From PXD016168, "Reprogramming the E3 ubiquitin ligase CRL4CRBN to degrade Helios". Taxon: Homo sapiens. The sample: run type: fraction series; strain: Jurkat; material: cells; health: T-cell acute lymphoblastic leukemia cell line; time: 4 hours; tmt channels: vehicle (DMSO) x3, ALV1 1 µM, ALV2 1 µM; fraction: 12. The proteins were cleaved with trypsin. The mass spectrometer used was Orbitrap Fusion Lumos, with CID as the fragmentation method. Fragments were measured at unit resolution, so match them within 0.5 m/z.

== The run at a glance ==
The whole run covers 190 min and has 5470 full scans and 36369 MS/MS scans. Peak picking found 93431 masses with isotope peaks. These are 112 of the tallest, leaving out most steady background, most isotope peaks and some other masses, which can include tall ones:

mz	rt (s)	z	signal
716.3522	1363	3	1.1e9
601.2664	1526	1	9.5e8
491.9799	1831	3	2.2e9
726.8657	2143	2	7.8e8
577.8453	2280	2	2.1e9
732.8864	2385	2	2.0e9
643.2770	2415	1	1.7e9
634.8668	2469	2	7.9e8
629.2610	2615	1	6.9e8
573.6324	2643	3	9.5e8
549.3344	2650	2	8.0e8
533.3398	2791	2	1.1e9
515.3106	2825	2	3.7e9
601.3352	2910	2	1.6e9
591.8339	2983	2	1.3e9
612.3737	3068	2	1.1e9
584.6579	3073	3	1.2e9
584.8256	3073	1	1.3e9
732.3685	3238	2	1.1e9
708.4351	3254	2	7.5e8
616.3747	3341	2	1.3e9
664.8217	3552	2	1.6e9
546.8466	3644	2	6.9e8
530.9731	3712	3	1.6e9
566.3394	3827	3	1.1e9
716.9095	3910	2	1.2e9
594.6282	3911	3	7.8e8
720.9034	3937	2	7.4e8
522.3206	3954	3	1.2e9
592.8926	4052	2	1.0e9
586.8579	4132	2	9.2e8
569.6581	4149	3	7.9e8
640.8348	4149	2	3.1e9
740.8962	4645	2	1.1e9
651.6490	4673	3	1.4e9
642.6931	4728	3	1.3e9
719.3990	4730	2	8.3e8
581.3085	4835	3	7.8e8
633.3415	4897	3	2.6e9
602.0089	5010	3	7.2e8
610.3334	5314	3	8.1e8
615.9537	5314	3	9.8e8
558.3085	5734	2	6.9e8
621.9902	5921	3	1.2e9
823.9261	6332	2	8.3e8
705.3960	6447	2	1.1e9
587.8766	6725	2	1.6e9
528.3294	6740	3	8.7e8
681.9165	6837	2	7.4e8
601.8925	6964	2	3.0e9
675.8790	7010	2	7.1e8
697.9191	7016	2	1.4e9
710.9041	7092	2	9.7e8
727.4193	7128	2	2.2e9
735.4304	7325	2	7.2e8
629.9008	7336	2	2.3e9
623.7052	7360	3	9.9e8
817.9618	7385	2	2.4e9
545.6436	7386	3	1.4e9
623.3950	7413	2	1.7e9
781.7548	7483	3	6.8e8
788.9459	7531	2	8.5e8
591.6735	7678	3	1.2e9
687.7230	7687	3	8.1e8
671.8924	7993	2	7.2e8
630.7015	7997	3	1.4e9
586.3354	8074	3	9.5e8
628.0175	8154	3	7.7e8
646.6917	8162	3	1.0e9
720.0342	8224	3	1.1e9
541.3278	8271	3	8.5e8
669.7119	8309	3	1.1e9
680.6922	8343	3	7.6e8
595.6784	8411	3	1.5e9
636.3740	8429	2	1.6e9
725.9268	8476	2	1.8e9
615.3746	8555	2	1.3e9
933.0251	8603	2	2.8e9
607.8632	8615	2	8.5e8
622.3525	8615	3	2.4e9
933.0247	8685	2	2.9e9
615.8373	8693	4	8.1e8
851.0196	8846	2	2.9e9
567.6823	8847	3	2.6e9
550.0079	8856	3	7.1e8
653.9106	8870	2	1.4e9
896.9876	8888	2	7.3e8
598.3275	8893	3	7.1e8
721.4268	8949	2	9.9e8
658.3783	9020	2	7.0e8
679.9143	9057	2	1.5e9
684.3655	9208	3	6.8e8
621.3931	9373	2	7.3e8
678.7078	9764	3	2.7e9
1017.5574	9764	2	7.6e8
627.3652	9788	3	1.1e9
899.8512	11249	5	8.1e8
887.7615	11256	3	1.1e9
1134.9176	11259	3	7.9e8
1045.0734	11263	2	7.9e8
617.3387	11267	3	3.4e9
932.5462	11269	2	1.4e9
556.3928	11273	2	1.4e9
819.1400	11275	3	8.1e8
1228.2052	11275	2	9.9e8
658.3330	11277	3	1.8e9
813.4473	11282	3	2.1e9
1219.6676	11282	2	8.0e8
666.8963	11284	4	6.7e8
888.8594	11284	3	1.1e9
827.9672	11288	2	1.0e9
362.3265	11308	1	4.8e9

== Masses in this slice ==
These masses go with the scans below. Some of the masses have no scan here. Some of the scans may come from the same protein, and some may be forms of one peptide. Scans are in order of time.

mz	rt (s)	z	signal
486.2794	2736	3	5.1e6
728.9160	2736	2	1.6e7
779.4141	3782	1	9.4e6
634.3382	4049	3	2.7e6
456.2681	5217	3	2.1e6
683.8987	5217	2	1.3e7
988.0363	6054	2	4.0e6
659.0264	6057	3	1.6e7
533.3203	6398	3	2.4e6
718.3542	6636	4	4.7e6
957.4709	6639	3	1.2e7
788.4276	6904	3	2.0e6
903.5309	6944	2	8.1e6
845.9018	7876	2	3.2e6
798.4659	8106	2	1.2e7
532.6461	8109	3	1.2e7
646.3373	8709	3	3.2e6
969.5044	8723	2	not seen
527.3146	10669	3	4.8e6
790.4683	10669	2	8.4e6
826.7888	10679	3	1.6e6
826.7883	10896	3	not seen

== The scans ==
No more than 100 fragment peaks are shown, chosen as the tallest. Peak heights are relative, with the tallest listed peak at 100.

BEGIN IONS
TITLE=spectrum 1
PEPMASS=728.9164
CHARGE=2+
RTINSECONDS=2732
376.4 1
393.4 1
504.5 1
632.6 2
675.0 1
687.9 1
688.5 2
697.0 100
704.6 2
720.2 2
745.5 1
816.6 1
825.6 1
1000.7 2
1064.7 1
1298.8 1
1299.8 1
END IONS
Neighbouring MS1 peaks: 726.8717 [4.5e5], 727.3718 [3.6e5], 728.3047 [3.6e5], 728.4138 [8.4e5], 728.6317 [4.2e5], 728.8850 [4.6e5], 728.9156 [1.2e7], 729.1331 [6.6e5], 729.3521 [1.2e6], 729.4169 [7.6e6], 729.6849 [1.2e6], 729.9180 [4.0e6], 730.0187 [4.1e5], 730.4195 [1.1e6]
Peak assignments:
mz,ion
376.4,y(1)
393.4,b(1)
504.5,y(2)
632.6,y(3)
720.2,p-H2O++
825.6,b(5)
Top hit: [TMT6plex]-YTM[Oxidation]ALQQK[TMT6plex]
Assignment confidence: good
From: Anaphase-promoting complex subunit 7 (ANAPC7, Q9UJX3)

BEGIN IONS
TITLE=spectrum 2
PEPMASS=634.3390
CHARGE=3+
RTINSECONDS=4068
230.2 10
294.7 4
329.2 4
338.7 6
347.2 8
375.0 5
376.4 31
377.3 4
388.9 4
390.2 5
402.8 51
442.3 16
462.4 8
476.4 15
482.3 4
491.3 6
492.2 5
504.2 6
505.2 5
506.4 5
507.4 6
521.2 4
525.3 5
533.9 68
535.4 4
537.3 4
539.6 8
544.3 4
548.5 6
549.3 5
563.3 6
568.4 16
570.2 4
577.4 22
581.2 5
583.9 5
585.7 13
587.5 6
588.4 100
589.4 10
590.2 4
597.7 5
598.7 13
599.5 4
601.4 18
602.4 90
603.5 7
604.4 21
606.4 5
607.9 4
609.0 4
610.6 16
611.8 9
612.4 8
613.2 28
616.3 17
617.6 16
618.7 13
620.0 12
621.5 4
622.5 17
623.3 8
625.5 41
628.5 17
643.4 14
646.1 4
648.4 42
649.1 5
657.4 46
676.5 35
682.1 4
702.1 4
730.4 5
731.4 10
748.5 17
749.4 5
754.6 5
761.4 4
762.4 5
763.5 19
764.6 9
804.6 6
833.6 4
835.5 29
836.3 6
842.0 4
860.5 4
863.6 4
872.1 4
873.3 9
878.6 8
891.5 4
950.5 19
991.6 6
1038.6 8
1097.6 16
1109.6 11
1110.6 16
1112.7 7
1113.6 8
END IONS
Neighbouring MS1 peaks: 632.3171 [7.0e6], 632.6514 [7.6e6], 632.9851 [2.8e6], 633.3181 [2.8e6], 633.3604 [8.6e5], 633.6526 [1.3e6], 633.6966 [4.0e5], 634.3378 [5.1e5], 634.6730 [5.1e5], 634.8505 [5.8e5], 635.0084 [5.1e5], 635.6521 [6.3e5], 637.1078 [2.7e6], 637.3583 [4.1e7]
Peak assignments:
mz,ion
329.2,b(1)
376.4,y(1)
377.3,y(1) M+1
402.8,b(5)++
442.3,b(2)
491.3,y(2)
533.9,b(7)++
539.6,b(3)
568.4,b(8)-H2O++
577.4,b(8)++
588.4,y(3)
589.4,y(3) M+1
604.4,y(8)-H2O++
628.5,p-H2O+++
648.4,b(9)-H2O++ or a(4)
657.4,b(9)++
676.5,b(4)
731.4,y(4)-NH3
748.5,y(4)
749.4,y(4) M+1
763.5,b(11)++
804.6,b(5)
835.5,y(5)
836.3,y(5) M+1
950.5,y(6)
1097.6,y(7)
Top hit: [TMT6plex]-VIPHQFDSC[Carbamidomethyl]PDK[TMT6plex]
Assignment confidence: firm
From: EVI5-like protein (EVI5L, Q96CN4)

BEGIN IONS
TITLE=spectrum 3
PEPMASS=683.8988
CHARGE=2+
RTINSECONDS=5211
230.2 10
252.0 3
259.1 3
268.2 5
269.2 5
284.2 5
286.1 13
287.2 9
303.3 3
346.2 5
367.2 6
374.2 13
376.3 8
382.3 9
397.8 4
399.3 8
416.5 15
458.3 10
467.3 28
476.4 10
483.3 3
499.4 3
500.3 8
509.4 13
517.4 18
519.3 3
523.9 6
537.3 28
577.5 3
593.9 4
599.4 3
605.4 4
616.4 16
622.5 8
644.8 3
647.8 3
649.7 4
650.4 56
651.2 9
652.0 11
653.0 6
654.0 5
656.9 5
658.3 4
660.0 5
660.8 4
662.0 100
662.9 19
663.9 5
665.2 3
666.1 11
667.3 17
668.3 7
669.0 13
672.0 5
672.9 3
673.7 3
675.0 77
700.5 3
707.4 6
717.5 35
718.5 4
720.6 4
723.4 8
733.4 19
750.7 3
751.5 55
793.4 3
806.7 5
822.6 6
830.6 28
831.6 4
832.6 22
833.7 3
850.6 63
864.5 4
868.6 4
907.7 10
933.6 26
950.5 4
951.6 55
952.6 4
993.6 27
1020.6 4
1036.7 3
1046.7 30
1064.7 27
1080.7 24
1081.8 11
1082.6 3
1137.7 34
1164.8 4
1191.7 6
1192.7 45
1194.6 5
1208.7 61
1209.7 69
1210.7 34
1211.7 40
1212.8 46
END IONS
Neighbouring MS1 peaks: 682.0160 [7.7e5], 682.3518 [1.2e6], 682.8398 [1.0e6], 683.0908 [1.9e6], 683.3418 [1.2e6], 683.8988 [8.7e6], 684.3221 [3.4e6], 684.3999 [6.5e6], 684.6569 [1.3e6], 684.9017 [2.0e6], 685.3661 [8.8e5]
Peak assignments:
mz,ion
286.1,y(2)-NH3
287.2,b(1)
303.3,y(2)
346.2,a(2)
374.2,b(2)
399.3,y(3)-NH3
499.4,y(4)-H2O
500.3,y(4)-NH3
509.4,a(3)
517.4,y(4)
519.3,b(3)-H2O
537.3,b(3)
599.4,y(5)-NH3
616.4,y(5)
622.5,a(4)
650.4,b(4)
651.2,b(4) M+1
675.0,p-H2O++
700.5,y(6)-NH3
717.5,y(6)
718.5,y(6) M+1
733.4,b(5)-H2O
751.5,b(5)
822.6,a(6)
830.6,y(7)
831.6,y(7) M+1
832.6,b(6)-H2O
833.7,b(6)-H2O M+1
850.6,b(6)
933.6,b(7)-H2O
951.6,b(7)
952.6,b(7) M+1
993.6,y(8)
1036.7,a(8)
1046.7,b(8)-H2O
1064.7,b(8)
1080.7,y(9)
1081.8,y(9) M+1
1164.8,a(9)
1192.7,b(9)
Top hit: [TMT6plex]-GSYLTVTLQR
Assignment confidence: firm
From: Lysine-specific demethylase 2A (KDM2A, Q9Y2K7)

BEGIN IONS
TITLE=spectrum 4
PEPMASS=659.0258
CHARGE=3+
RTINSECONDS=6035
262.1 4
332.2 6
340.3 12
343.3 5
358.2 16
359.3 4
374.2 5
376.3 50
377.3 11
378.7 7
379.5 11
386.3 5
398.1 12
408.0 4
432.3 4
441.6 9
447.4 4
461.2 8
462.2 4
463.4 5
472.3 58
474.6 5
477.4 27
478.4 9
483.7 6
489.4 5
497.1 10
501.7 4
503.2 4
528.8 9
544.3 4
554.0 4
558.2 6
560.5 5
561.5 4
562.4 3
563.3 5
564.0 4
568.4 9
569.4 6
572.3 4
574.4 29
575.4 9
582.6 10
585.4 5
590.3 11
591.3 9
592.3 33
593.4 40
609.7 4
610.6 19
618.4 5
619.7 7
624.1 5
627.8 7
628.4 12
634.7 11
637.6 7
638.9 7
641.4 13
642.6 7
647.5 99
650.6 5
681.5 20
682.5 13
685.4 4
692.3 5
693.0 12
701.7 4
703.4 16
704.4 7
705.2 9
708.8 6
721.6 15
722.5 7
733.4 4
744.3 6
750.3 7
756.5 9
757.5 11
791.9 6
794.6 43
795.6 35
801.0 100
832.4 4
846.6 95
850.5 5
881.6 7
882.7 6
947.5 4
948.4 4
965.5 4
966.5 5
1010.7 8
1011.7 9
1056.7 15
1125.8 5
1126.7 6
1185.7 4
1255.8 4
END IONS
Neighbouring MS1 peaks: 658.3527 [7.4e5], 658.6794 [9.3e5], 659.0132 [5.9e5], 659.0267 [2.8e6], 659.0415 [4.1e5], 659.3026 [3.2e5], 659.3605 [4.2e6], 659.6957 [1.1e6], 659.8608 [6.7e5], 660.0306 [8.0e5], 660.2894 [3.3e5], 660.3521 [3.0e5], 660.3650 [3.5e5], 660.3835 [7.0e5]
Peak assignments:
mz,ion
358.2,b(1)
376.3,y(1)
377.3,y(1) M+1
398.1,b(5)++
441.6,b(6)++
477.4,y(2)
478.4,y(2) M+1
497.1,b(7)-H2O++
568.4,b(3)
574.4,y(3)-H2O
592.3,y(3)
681.5,b(4)
703.4,y(4)-H2O
721.6,y(4)
722.5,y(4) M+1
794.6,b(5)
850.5,y(5)
881.6,b(6)
965.5,y(6)
1010.7,b(7)
1125.8,b(8)
Top hit: [TMT6plex]-QPLLLSEDEEDTK[TMT6plex]
Assignment confidence: firm
From: Eukaryotic translation initiation factor 3 subunit C (EIF3C, Q99613) (or a close relative)

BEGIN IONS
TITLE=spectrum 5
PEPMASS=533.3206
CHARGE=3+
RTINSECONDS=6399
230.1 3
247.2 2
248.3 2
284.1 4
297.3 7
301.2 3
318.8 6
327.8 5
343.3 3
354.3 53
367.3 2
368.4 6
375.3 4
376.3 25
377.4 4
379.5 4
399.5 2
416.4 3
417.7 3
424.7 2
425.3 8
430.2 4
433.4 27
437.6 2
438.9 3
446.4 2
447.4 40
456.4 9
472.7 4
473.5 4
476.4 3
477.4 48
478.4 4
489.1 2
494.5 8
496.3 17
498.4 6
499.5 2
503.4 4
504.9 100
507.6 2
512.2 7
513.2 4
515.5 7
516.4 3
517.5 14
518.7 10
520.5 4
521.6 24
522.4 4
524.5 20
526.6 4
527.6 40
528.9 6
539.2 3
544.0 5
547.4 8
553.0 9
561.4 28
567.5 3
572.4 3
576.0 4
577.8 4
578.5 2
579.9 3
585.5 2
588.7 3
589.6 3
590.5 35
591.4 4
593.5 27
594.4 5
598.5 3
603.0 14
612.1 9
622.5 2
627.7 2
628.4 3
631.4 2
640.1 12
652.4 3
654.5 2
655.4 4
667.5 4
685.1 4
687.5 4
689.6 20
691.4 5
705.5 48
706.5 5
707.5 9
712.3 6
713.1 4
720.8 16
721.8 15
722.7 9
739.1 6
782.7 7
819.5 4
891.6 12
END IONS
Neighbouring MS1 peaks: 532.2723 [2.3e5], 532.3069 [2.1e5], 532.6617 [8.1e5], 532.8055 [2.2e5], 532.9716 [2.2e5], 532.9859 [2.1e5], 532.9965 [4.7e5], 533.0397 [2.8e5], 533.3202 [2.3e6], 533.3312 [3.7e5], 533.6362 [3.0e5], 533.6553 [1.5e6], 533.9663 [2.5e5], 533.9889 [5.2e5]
Peak assignments:
mz,ion
343.3,b(1)
354.3,b(4)++
376.3,y(1)
377.4,y(1) M+1
447.4,b(5)++
456.4,b(2)
477.4,y(2)
478.4,y(2) M+1
494.5,y(6)-H2O++
504.9,b(6)++
527.6,p-H2O+++
561.4,b(7)++
590.5,y(3)
591.4,y(3) M+1
593.5,b(3)
594.4,b(3) M+1
603.0,b(8)-H2O++
612.1,b(8)++
705.5,y(4)
706.5,y(4) M+1
707.5,b(4)
891.6,y(5)
Top hit: [TMT6plex]-IIHNWDLTK[TMT6plex]
Assignment confidence: firm
From: Pleckstrin homology domain-containing family M member 1 (PLEKHM1, Q9Y4G2)

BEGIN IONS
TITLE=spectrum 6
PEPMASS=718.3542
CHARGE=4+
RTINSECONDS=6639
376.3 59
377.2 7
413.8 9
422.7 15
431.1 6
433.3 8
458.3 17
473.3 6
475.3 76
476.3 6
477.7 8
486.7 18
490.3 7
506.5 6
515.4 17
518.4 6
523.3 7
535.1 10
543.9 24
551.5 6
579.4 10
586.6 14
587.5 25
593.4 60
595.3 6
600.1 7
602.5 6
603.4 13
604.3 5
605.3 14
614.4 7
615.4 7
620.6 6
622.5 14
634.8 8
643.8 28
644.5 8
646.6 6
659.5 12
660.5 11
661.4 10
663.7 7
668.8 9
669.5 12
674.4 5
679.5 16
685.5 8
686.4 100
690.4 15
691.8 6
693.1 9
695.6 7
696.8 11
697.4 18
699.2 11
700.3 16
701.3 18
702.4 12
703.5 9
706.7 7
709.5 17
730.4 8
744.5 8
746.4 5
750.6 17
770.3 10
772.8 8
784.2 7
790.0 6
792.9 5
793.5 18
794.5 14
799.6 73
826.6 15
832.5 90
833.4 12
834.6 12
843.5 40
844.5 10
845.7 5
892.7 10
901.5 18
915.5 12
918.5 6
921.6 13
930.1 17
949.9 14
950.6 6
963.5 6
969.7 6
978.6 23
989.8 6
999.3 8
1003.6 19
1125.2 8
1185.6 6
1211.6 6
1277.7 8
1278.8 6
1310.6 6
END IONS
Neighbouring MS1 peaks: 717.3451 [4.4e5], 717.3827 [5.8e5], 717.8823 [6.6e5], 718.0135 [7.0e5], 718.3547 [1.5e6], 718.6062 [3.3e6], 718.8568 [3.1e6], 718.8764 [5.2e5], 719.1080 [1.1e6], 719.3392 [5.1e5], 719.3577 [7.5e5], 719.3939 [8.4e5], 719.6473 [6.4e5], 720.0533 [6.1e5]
Peak assignments:
mz,ion
376.3,y(1)
377.2,y(1) M+1
433.3,y(6)++
458.3,y(2)-NH3 or b(11)++
475.3,y(2)
476.3,y(2) M+1
543.9,b(14)++
593.4,b(15)++
622.5,y(3)
643.8,b(16)++
659.5,b(7)
679.5,y(4)
730.4,b(8)
843.5,y(13)++
901.5,b(20)++
915.5,b(11)
921.6,y(15)++
930.1,b(21)++
949.9,y(16)++
978.6,y(17)++
1003.6,b(22)++
1125.2,b(25)++
1185.6,b(15)
Top hit: [TMT6plex]-GGGSGGGAGGAGGGVTEEQEGFADGFVK[TMT6plex]
Assignment confidence: firm
From: Transcription factor JunB (JUNB, P17275)

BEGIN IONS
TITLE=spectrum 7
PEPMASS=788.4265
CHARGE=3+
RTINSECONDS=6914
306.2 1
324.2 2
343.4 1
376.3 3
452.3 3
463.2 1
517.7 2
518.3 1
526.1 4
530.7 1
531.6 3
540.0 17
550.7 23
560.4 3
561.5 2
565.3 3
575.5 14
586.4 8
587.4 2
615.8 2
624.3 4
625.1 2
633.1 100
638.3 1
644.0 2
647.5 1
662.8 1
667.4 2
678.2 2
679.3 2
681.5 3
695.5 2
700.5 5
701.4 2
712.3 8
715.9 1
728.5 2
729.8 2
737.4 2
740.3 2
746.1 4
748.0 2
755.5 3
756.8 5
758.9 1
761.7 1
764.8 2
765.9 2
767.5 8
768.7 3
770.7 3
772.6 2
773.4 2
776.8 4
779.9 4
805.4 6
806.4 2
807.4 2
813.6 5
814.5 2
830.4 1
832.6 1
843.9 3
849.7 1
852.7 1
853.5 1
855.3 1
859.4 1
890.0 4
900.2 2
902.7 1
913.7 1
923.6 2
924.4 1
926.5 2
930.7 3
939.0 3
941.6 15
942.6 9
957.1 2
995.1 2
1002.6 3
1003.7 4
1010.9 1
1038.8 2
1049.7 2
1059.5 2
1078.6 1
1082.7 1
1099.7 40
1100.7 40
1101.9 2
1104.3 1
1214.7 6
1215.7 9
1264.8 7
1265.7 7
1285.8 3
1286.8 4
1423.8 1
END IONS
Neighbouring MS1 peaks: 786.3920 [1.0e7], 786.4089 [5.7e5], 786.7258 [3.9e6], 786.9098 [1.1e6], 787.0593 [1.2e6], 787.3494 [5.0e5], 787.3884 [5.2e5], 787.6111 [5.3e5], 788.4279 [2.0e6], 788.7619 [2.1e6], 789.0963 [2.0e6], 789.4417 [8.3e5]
Peak assignments:
mz,ion
452.3,y(3)
540.0,b(7)++
550.7,y(9)++
565.3,y(4)
575.5,b(8)++
586.4,b(3)
587.4,b(3) M+1
633.1,b(9)++
681.5,b(10)++
700.5,b(4)
701.4,b(4) M+1
813.6,b(5)
814.5,b(5) M+1
900.2,b(14)++
941.6,b(6)
942.6,b(6) M+1
1002.6,y(8)
1099.7,y(9)
1214.7,y(10)
1264.8,b(9)
1265.7,b(9) M+1
1285.8,y(11)
Top hit: [TMT6plex]-LQDNIQHADPPVQILYNR
Assignment confidence: firm
From: Eukaryotic translation initiation factor 3 subunit C (EIF3C, Q99613) (or a close relative)

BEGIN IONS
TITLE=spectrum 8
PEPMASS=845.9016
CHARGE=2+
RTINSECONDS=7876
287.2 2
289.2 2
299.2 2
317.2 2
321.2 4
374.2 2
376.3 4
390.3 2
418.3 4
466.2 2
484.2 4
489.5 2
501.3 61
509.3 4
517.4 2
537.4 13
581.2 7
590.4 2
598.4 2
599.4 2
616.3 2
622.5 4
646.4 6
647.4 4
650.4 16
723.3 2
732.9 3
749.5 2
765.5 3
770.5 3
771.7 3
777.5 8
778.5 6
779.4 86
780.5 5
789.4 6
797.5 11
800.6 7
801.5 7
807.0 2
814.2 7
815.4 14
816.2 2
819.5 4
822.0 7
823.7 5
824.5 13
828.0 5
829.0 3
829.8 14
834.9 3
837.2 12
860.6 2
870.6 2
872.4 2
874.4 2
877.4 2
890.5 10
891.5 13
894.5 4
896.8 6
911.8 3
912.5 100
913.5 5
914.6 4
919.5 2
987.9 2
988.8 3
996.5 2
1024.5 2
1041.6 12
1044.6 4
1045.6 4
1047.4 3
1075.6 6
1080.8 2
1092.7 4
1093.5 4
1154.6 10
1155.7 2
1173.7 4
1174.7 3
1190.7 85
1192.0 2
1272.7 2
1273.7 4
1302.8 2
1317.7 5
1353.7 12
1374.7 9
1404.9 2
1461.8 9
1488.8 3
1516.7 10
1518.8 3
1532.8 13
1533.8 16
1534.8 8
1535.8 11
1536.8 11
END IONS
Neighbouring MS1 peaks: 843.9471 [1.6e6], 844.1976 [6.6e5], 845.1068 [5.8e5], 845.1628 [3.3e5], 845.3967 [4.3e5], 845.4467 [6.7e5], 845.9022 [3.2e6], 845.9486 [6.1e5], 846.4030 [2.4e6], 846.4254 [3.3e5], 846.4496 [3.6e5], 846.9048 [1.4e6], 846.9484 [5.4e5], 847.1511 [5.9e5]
Peak assignments:
mz,ion
317.2,b(1)
321.2,y(2)-NH3
374.2,b(2)
390.3,y(5)++
484.2,y(3)-NH3
501.3,y(3)
509.3,a(3)
537.4,b(3)
598.4,y(4)-H2O
599.4,y(4)-NH3
616.3,y(4)
622.5,a(4)
650.4,b(4)
779.4,y(5)
780.5,y(5) M+1
797.5,b(5)
837.2,p-H2O++
877.4,y(6)-NH3
912.5,b(6)
913.5,b(6) M+1
1024.5,y(7)-NH3
1041.6,y(7)
1075.6,b(7)
1154.6,y(8)
1155.7,y(8) M+1
1190.7,b(8)
1317.7,y(9)
1353.7,b(9)
1374.7,y(10)
1488.8,a(10)
1516.7,b(10)
Top hit: [TMT6plex]-SGYIFDYDYYR
Assignment confidence: firm
From: RNA-binding protein Raly (RALY, Q9UKM9)

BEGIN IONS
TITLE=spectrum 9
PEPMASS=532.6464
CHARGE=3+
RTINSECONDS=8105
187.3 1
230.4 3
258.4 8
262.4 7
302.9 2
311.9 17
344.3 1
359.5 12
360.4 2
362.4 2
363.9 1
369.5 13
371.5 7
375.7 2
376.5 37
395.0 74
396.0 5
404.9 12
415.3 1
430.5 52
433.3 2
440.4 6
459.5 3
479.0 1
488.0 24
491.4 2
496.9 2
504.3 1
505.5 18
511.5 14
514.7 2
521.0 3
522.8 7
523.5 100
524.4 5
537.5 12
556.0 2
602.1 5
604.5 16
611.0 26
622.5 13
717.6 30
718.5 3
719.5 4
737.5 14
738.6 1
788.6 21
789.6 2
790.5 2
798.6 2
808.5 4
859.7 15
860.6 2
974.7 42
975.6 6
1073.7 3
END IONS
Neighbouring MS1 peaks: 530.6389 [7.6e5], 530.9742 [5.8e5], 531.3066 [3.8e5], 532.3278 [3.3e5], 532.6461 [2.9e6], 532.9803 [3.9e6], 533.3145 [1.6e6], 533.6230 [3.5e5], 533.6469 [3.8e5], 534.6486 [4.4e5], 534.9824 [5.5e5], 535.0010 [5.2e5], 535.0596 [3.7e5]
Peak assignments:
mz,ion
262.4,y(2)++
311.9,y(3)++
344.3,b(1)
359.5,b(4)++ or y(1)-NH3
369.5,y(4)++
376.5,y(1)
395.0,b(5)++
404.9,y(5)++
430.5,b(6)++
440.4,y(6)++
488.0,b(7)++ or y(7)-H2O++
491.4,b(2)
496.9,y(7)++
505.5,y(2)-H2O
523.5,y(2)
524.4,y(2) M+1
537.5,b(8)++
602.1,b(9)-H2O++
604.5,b(3)
611.0,b(9)++
622.5,y(3)
717.6,b(4)
718.5,b(4) M+1
719.5,y(4)-H2O
737.5,y(4)
738.6,y(4) M+1
788.6,b(5)
789.6,b(5) M+1
790.5,y(5)-H2O
808.5,y(5)
859.7,b(6)
860.6,b(6) M+1
974.7,b(7)
1073.7,b(8)
Top hit: [TMT6plex]-NFILAADVM[Oxidation]K[TMT6plex]
Assignment confidence: firm
From: Cleavage and polyadenylation specificity factor subunit 1 (CPSF1, Q10570)

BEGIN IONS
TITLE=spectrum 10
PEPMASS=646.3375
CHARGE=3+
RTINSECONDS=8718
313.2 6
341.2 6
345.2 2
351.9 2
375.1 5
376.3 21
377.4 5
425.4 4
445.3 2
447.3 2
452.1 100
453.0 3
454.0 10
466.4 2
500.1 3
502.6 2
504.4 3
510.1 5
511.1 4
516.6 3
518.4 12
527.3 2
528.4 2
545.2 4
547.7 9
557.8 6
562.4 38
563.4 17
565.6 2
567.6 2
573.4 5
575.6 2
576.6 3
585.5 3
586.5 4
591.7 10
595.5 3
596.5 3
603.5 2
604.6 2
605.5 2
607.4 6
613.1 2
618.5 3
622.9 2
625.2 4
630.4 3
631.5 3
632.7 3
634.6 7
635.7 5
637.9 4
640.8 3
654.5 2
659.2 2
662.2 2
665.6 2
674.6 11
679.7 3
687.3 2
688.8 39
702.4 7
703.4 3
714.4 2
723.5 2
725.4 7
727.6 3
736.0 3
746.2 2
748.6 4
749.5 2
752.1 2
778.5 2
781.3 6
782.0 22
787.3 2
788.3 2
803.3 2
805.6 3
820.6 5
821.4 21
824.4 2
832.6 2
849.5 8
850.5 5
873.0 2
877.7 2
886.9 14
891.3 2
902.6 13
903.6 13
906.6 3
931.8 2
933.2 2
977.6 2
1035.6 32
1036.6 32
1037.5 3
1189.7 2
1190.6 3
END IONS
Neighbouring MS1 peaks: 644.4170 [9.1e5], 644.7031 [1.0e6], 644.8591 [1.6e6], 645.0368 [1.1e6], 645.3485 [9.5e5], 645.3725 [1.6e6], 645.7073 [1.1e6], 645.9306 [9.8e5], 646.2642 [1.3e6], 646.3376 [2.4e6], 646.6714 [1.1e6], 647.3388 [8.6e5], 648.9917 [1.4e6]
Peak assignments:
mz,ion
376.3,y(1)
377.4,y(1) M+1
445.3,b(3)
452.1,y(5)++
454.0,b(7)++
518.4,b(8)++
562.4,y(2)
563.4,y(2) M+1
573.4,b(4)
618.5,y(8)++
688.8,b(11)++
702.4,b(5)
703.4,b(5) M+1
805.6,y(4)
821.4,a(6)
849.5,b(6)
850.5,b(6) M+1
902.6,y(5)
906.6,b(7)
1035.6,b(8)
1189.7,b(10)
Top hit: [TMT6plex]-SGAQEFGEPGWWK[TMT6plex]
Assignment confidence: firm
From: Cysteine-rich protein 2-binding protein (KAT14, Q9H8E8)

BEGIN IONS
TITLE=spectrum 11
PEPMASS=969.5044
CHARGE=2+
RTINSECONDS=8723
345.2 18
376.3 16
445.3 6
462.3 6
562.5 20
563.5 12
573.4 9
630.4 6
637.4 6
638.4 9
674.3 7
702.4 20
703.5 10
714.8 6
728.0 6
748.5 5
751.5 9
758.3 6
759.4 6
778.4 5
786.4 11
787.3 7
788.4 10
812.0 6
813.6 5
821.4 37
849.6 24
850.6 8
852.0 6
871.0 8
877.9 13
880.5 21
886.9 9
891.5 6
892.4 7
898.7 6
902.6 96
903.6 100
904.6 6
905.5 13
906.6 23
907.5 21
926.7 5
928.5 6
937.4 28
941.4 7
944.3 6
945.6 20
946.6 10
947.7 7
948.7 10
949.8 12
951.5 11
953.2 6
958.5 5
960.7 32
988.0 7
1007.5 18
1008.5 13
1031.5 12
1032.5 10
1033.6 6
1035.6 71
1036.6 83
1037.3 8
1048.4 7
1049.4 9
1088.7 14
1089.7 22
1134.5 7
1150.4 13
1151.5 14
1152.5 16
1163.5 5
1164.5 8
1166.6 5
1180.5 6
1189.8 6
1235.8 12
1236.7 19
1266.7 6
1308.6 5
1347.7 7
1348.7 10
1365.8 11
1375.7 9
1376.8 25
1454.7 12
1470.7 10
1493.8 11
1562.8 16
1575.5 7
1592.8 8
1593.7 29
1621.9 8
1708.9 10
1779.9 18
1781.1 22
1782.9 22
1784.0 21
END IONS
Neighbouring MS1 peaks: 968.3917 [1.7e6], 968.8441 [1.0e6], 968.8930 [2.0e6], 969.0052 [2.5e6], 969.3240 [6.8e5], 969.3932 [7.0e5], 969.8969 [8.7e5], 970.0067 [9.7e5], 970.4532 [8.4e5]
Peak assignments:
mz,ion
376.3,y(1)
445.3,b(3)
562.5,y(2)
573.4,b(4)
702.4,b(5)
703.5,b(5) M+1
748.5,y(3)
788.4,y(4)-NH3
849.6,b(6)
850.6,b(6) M+1
902.6,y(5)
906.6,b(7)
1007.5,a(8)
1031.5,y(6)
1035.6,b(8)
1088.7,y(7)
1189.8,b(10)
1235.8,y(8)
1375.7,b(11)
Top hit: [TMT6plex]-SGAQEFGEPGWWK[TMT6plex] via the M+1 peak
Assignment confidence: firm
From: Cysteine-rich protein 2-binding protein (KAT14, Q9H8E8)

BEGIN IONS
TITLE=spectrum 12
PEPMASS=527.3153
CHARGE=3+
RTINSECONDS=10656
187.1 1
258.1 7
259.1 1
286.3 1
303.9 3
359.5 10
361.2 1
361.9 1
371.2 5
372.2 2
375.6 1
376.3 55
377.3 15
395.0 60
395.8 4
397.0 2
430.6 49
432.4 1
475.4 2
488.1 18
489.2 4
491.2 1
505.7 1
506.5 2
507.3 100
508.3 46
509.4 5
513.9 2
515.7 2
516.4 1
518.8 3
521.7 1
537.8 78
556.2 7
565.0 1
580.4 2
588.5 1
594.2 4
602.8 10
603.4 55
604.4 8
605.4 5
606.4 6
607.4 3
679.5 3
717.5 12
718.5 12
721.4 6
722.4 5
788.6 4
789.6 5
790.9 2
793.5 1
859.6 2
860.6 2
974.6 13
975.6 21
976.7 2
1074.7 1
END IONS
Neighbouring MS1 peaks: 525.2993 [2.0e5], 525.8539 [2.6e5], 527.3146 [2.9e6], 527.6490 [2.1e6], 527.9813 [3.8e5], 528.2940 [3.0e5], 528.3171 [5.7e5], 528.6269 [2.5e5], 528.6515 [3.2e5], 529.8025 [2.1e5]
Compared with scan 9, the neutral mass is about 15.99 Da lighter. Recurring here: that scan's b(4), b(5), b(5)++, b(6)++, b(7), b(8)++ and y(1). Moved by the same mass, divided by the ion's charge: scan 9's b(9)++ to 602.8, y(2) to 507.3, y(3) to 606.4, y(3)++ to 303.9, y(4) to 721.4.
Peak assignments:
mz,ion
303.9,y(3)++
359.5,b(4)++
376.3,y(1)
377.3,y(1) M+1
395.0,b(5)++
430.6,b(6)++
488.1,b(7)++
507.3,y(2)
508.3,y(2) M+1
537.8,b(8)++
602.8,b(9)++
606.4,y(3)
717.5,b(4)
721.4,y(4)
788.6,b(5)
974.6,b(7)
Top hit: [TMT6plex]-NFILAADVMK[TMT6plex]
Assignment confidence: firm
From: Cleavage and polyadenylation specificity factor subunit 1 (CPSF1, Q10570)

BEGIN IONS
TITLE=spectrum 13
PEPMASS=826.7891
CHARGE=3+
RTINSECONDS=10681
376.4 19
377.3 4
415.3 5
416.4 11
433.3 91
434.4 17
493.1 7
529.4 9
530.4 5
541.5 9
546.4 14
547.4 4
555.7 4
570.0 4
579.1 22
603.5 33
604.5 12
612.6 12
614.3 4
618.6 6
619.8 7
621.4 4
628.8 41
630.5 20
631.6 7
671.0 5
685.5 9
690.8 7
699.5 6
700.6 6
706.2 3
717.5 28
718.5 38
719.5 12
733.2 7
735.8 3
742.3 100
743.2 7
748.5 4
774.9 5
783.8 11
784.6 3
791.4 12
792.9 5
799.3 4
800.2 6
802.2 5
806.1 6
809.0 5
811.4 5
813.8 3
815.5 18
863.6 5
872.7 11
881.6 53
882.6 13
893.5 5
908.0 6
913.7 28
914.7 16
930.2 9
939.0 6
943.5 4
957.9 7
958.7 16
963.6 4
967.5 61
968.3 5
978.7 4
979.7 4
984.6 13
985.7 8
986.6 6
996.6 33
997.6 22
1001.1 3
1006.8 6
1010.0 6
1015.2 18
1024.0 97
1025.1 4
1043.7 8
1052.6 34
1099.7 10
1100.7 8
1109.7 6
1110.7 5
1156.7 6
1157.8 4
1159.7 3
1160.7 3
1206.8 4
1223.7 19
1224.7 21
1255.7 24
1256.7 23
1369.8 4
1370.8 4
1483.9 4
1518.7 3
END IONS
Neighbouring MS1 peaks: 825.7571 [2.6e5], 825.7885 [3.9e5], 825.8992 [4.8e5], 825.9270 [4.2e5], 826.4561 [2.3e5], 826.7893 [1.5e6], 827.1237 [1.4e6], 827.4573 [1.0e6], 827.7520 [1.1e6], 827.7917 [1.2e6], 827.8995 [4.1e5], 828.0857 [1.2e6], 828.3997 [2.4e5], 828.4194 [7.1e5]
Peak assignments:
mz,ion
376.4,y(1)
377.3,y(1) M+1
416.4,b(2)
433.3,y(2)
434.4,y(2) M+1
529.4,b(3)
546.4,y(3)
547.4,y(3) M+1
579.1,b(10)++
603.5,y(4)
604.5,y(4) M+1
612.6,y(9)++
628.8,b(11)++
630.5,b(4)
631.6,b(4) M+1
685.5,b(12)++
699.5,b(5)-H2O
700.6,y(5)-H2O
717.5,b(5)
718.5,y(5)
719.5,y(5) M+1
742.3,b(13)++
783.8,y(13)++
863.6,y(6)-H2O
881.6,y(6)
882.6,y(6) M+1
913.7,b(7)
914.7,b(7) M+1
967.5,b(17)++
978.7,y(7)-H2O
984.6,b(8)
985.7,b(8) M+1
996.6,y(7)
997.6,y(7) M+1
1099.7,b(9)
1100.7,b(9) M+1
1109.7,y(8)
1110.7,y(8) M+1
1156.7,b(10)
1157.8,b(10) M+1
1223.7,y(9)
1255.7,b(11)
1256.7,b(11) M+1
1369.8,b(12)
1370.8,b(12) M+1
Top hit: [TMT6plex]-SVLTSPVAN[Deamidated]GVNLDYDGLGK[TMT6plex]
Assignment confidence: good
From: Lysine-specific demethylase 2A (KDM2A, Q9Y2K7)

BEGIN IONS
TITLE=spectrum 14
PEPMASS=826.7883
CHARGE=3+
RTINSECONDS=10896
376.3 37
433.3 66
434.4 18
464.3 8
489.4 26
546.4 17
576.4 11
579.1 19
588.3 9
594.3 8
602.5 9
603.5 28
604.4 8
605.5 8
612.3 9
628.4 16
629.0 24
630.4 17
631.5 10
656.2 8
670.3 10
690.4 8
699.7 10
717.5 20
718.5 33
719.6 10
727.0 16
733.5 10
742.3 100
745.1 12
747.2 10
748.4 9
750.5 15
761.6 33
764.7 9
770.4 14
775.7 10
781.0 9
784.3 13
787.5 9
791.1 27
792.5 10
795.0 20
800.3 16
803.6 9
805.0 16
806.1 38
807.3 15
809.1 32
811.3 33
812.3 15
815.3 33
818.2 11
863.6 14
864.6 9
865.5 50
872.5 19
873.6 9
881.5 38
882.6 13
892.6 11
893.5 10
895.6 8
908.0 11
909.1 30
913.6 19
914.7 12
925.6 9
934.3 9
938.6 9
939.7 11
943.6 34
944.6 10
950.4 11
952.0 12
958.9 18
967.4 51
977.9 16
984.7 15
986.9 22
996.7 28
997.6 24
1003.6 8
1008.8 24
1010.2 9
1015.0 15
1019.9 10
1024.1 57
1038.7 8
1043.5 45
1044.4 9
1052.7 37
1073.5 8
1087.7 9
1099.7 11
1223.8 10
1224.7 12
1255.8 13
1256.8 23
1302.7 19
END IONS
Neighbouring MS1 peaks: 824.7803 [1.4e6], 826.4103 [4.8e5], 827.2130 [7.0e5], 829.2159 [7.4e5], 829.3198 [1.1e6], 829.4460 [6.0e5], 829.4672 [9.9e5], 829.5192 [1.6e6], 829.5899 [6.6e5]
The same precursor as scan 13, but 4 min later. Shared peaks include that scan's y(1), y(2), y(3), y(4), y(5), y(6), y(7) and y(9).
Peak assignments:
mz,ion
376.3,y(1)
433.3,y(2)
434.4,y(2) M+1
546.4,y(3)
579.1,b(10)++
603.5,y(4)
604.4,y(4) M+1
628.4,b(11)++
630.4,b(4)
690.4,y(11)++
717.5,b(5)
718.5,y(5)
719.6,y(5) M+1
742.3,b(13)++
863.6,y(6)-H2O
864.6,y(6)-H2O M+1
881.5,y(6)
882.6,y(6) M+1
895.6,b(7)-H2O
913.6,b(7)
914.7,b(7) M+1
938.6,b(16)++
967.4,b(17)++
984.7,b(8)
996.7,y(7)
1099.7,b(9)
1223.8,y(9)
1255.8,b(11)
Top hit: [TMT6plex]-SVLTSPVAN[Deamidated]GVNLDYDGLGK[TMT6plex]
Assignment confidence: good
From: Lysine-specific demethylase 2A (KDM2A, Q9Y2K7)

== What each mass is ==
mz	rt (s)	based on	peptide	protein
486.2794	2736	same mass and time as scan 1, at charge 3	[TMT6plex]-YTM[Oxidation]ALQQK[TMT6plex]	ANAPC7
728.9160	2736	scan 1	[TMT6plex]-YTM[Oxidation]ALQQK[TMT6plex]	ANAPC7
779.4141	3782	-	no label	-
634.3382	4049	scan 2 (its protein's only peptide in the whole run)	[TMT6plex]-VIPHQFDSC[Carbamidomethyl]PDK[TMT6plex]	EVI5L (rests on one peptide)
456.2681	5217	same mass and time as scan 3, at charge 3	[TMT6plex]-GSYLTVTLQR	KDM2A
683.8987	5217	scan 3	[TMT6plex]-GSYLTVTLQR	KDM2A
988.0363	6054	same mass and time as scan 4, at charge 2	[TMT6plex]-QPLLLSEDEEDTK[TMT6plex]	EIF3C (or a close relative)
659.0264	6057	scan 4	[TMT6plex]-QPLLLSEDEEDTK[TMT6plex]	EIF3C (or a close relative)
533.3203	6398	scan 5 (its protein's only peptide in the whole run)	[TMT6plex]-IIHNWDLTK[TMT6plex]	PLEKHM1 (rests on one peptide)
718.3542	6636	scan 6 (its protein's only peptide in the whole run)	[TMT6plex]-GGGSGGGAGGAGGGVTEEQEGFADGFVK[TMT6plex]	JUNB (rests on one peptide)
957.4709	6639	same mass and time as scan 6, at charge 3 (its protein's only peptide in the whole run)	[TMT6plex]-GGGSGGGAGGAGGGVTEEQEGFADGFVK[TMT6plex]	JUNB (rests on one peptide)
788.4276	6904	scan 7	[TMT6plex]-LQDNIQHADPPVQILYNR	EIF3C (or a close relative)
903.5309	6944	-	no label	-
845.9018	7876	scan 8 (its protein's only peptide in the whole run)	[TMT6plex]-SGYIFDYDYYR	RALY (rests on one peptide)
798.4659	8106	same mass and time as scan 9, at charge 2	[TMT6plex]-NFILAADVM[Oxidation]K[TMT6plex]	CPSF1
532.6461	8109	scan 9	[TMT6plex]-NFILAADVM[Oxidation]K[TMT6plex]	CPSF1
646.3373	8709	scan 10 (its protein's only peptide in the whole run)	[TMT6plex]-SGAQEFGEPGWWK[TMT6plex]	KAT14 (rests on one peptide)
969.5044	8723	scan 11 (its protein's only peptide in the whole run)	[TMT6plex]-SGAQEFGEPGWWK[TMT6plex] via the M+1 peak	KAT14 (rests on one peptide)
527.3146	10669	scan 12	[TMT6plex]-NFILAADVMK[TMT6plex]	CPSF1
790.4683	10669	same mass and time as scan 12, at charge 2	[TMT6plex]-NFILAADVMK[TMT6plex]	CPSF1
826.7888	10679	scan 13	[TMT6plex]-SVLTSPVAN[Deamidated]GVNLDYDGLGK[TMT6plex]	KDM2A
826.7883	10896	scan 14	[TMT6plex]-SVLTSPVAN[Deamidated]GVNLDYDGLGK[TMT6plex]	KDM2A

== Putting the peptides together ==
- Scans 3, 13 and 14: 2 peptides of Lysine-specific demethylase 2A (KDM2A, Q9Y2K7). These scans cover residues 390-409 and 796-805 of its 1162 residues.
- Scans 4 and 7: 2 peptides of Eukaryotic translation initiation factor 3 subunit C (EIF3C, Q99613). These scans cover residues 34-46 and 594-611 of its 913 residues. Each could also come from a close relative.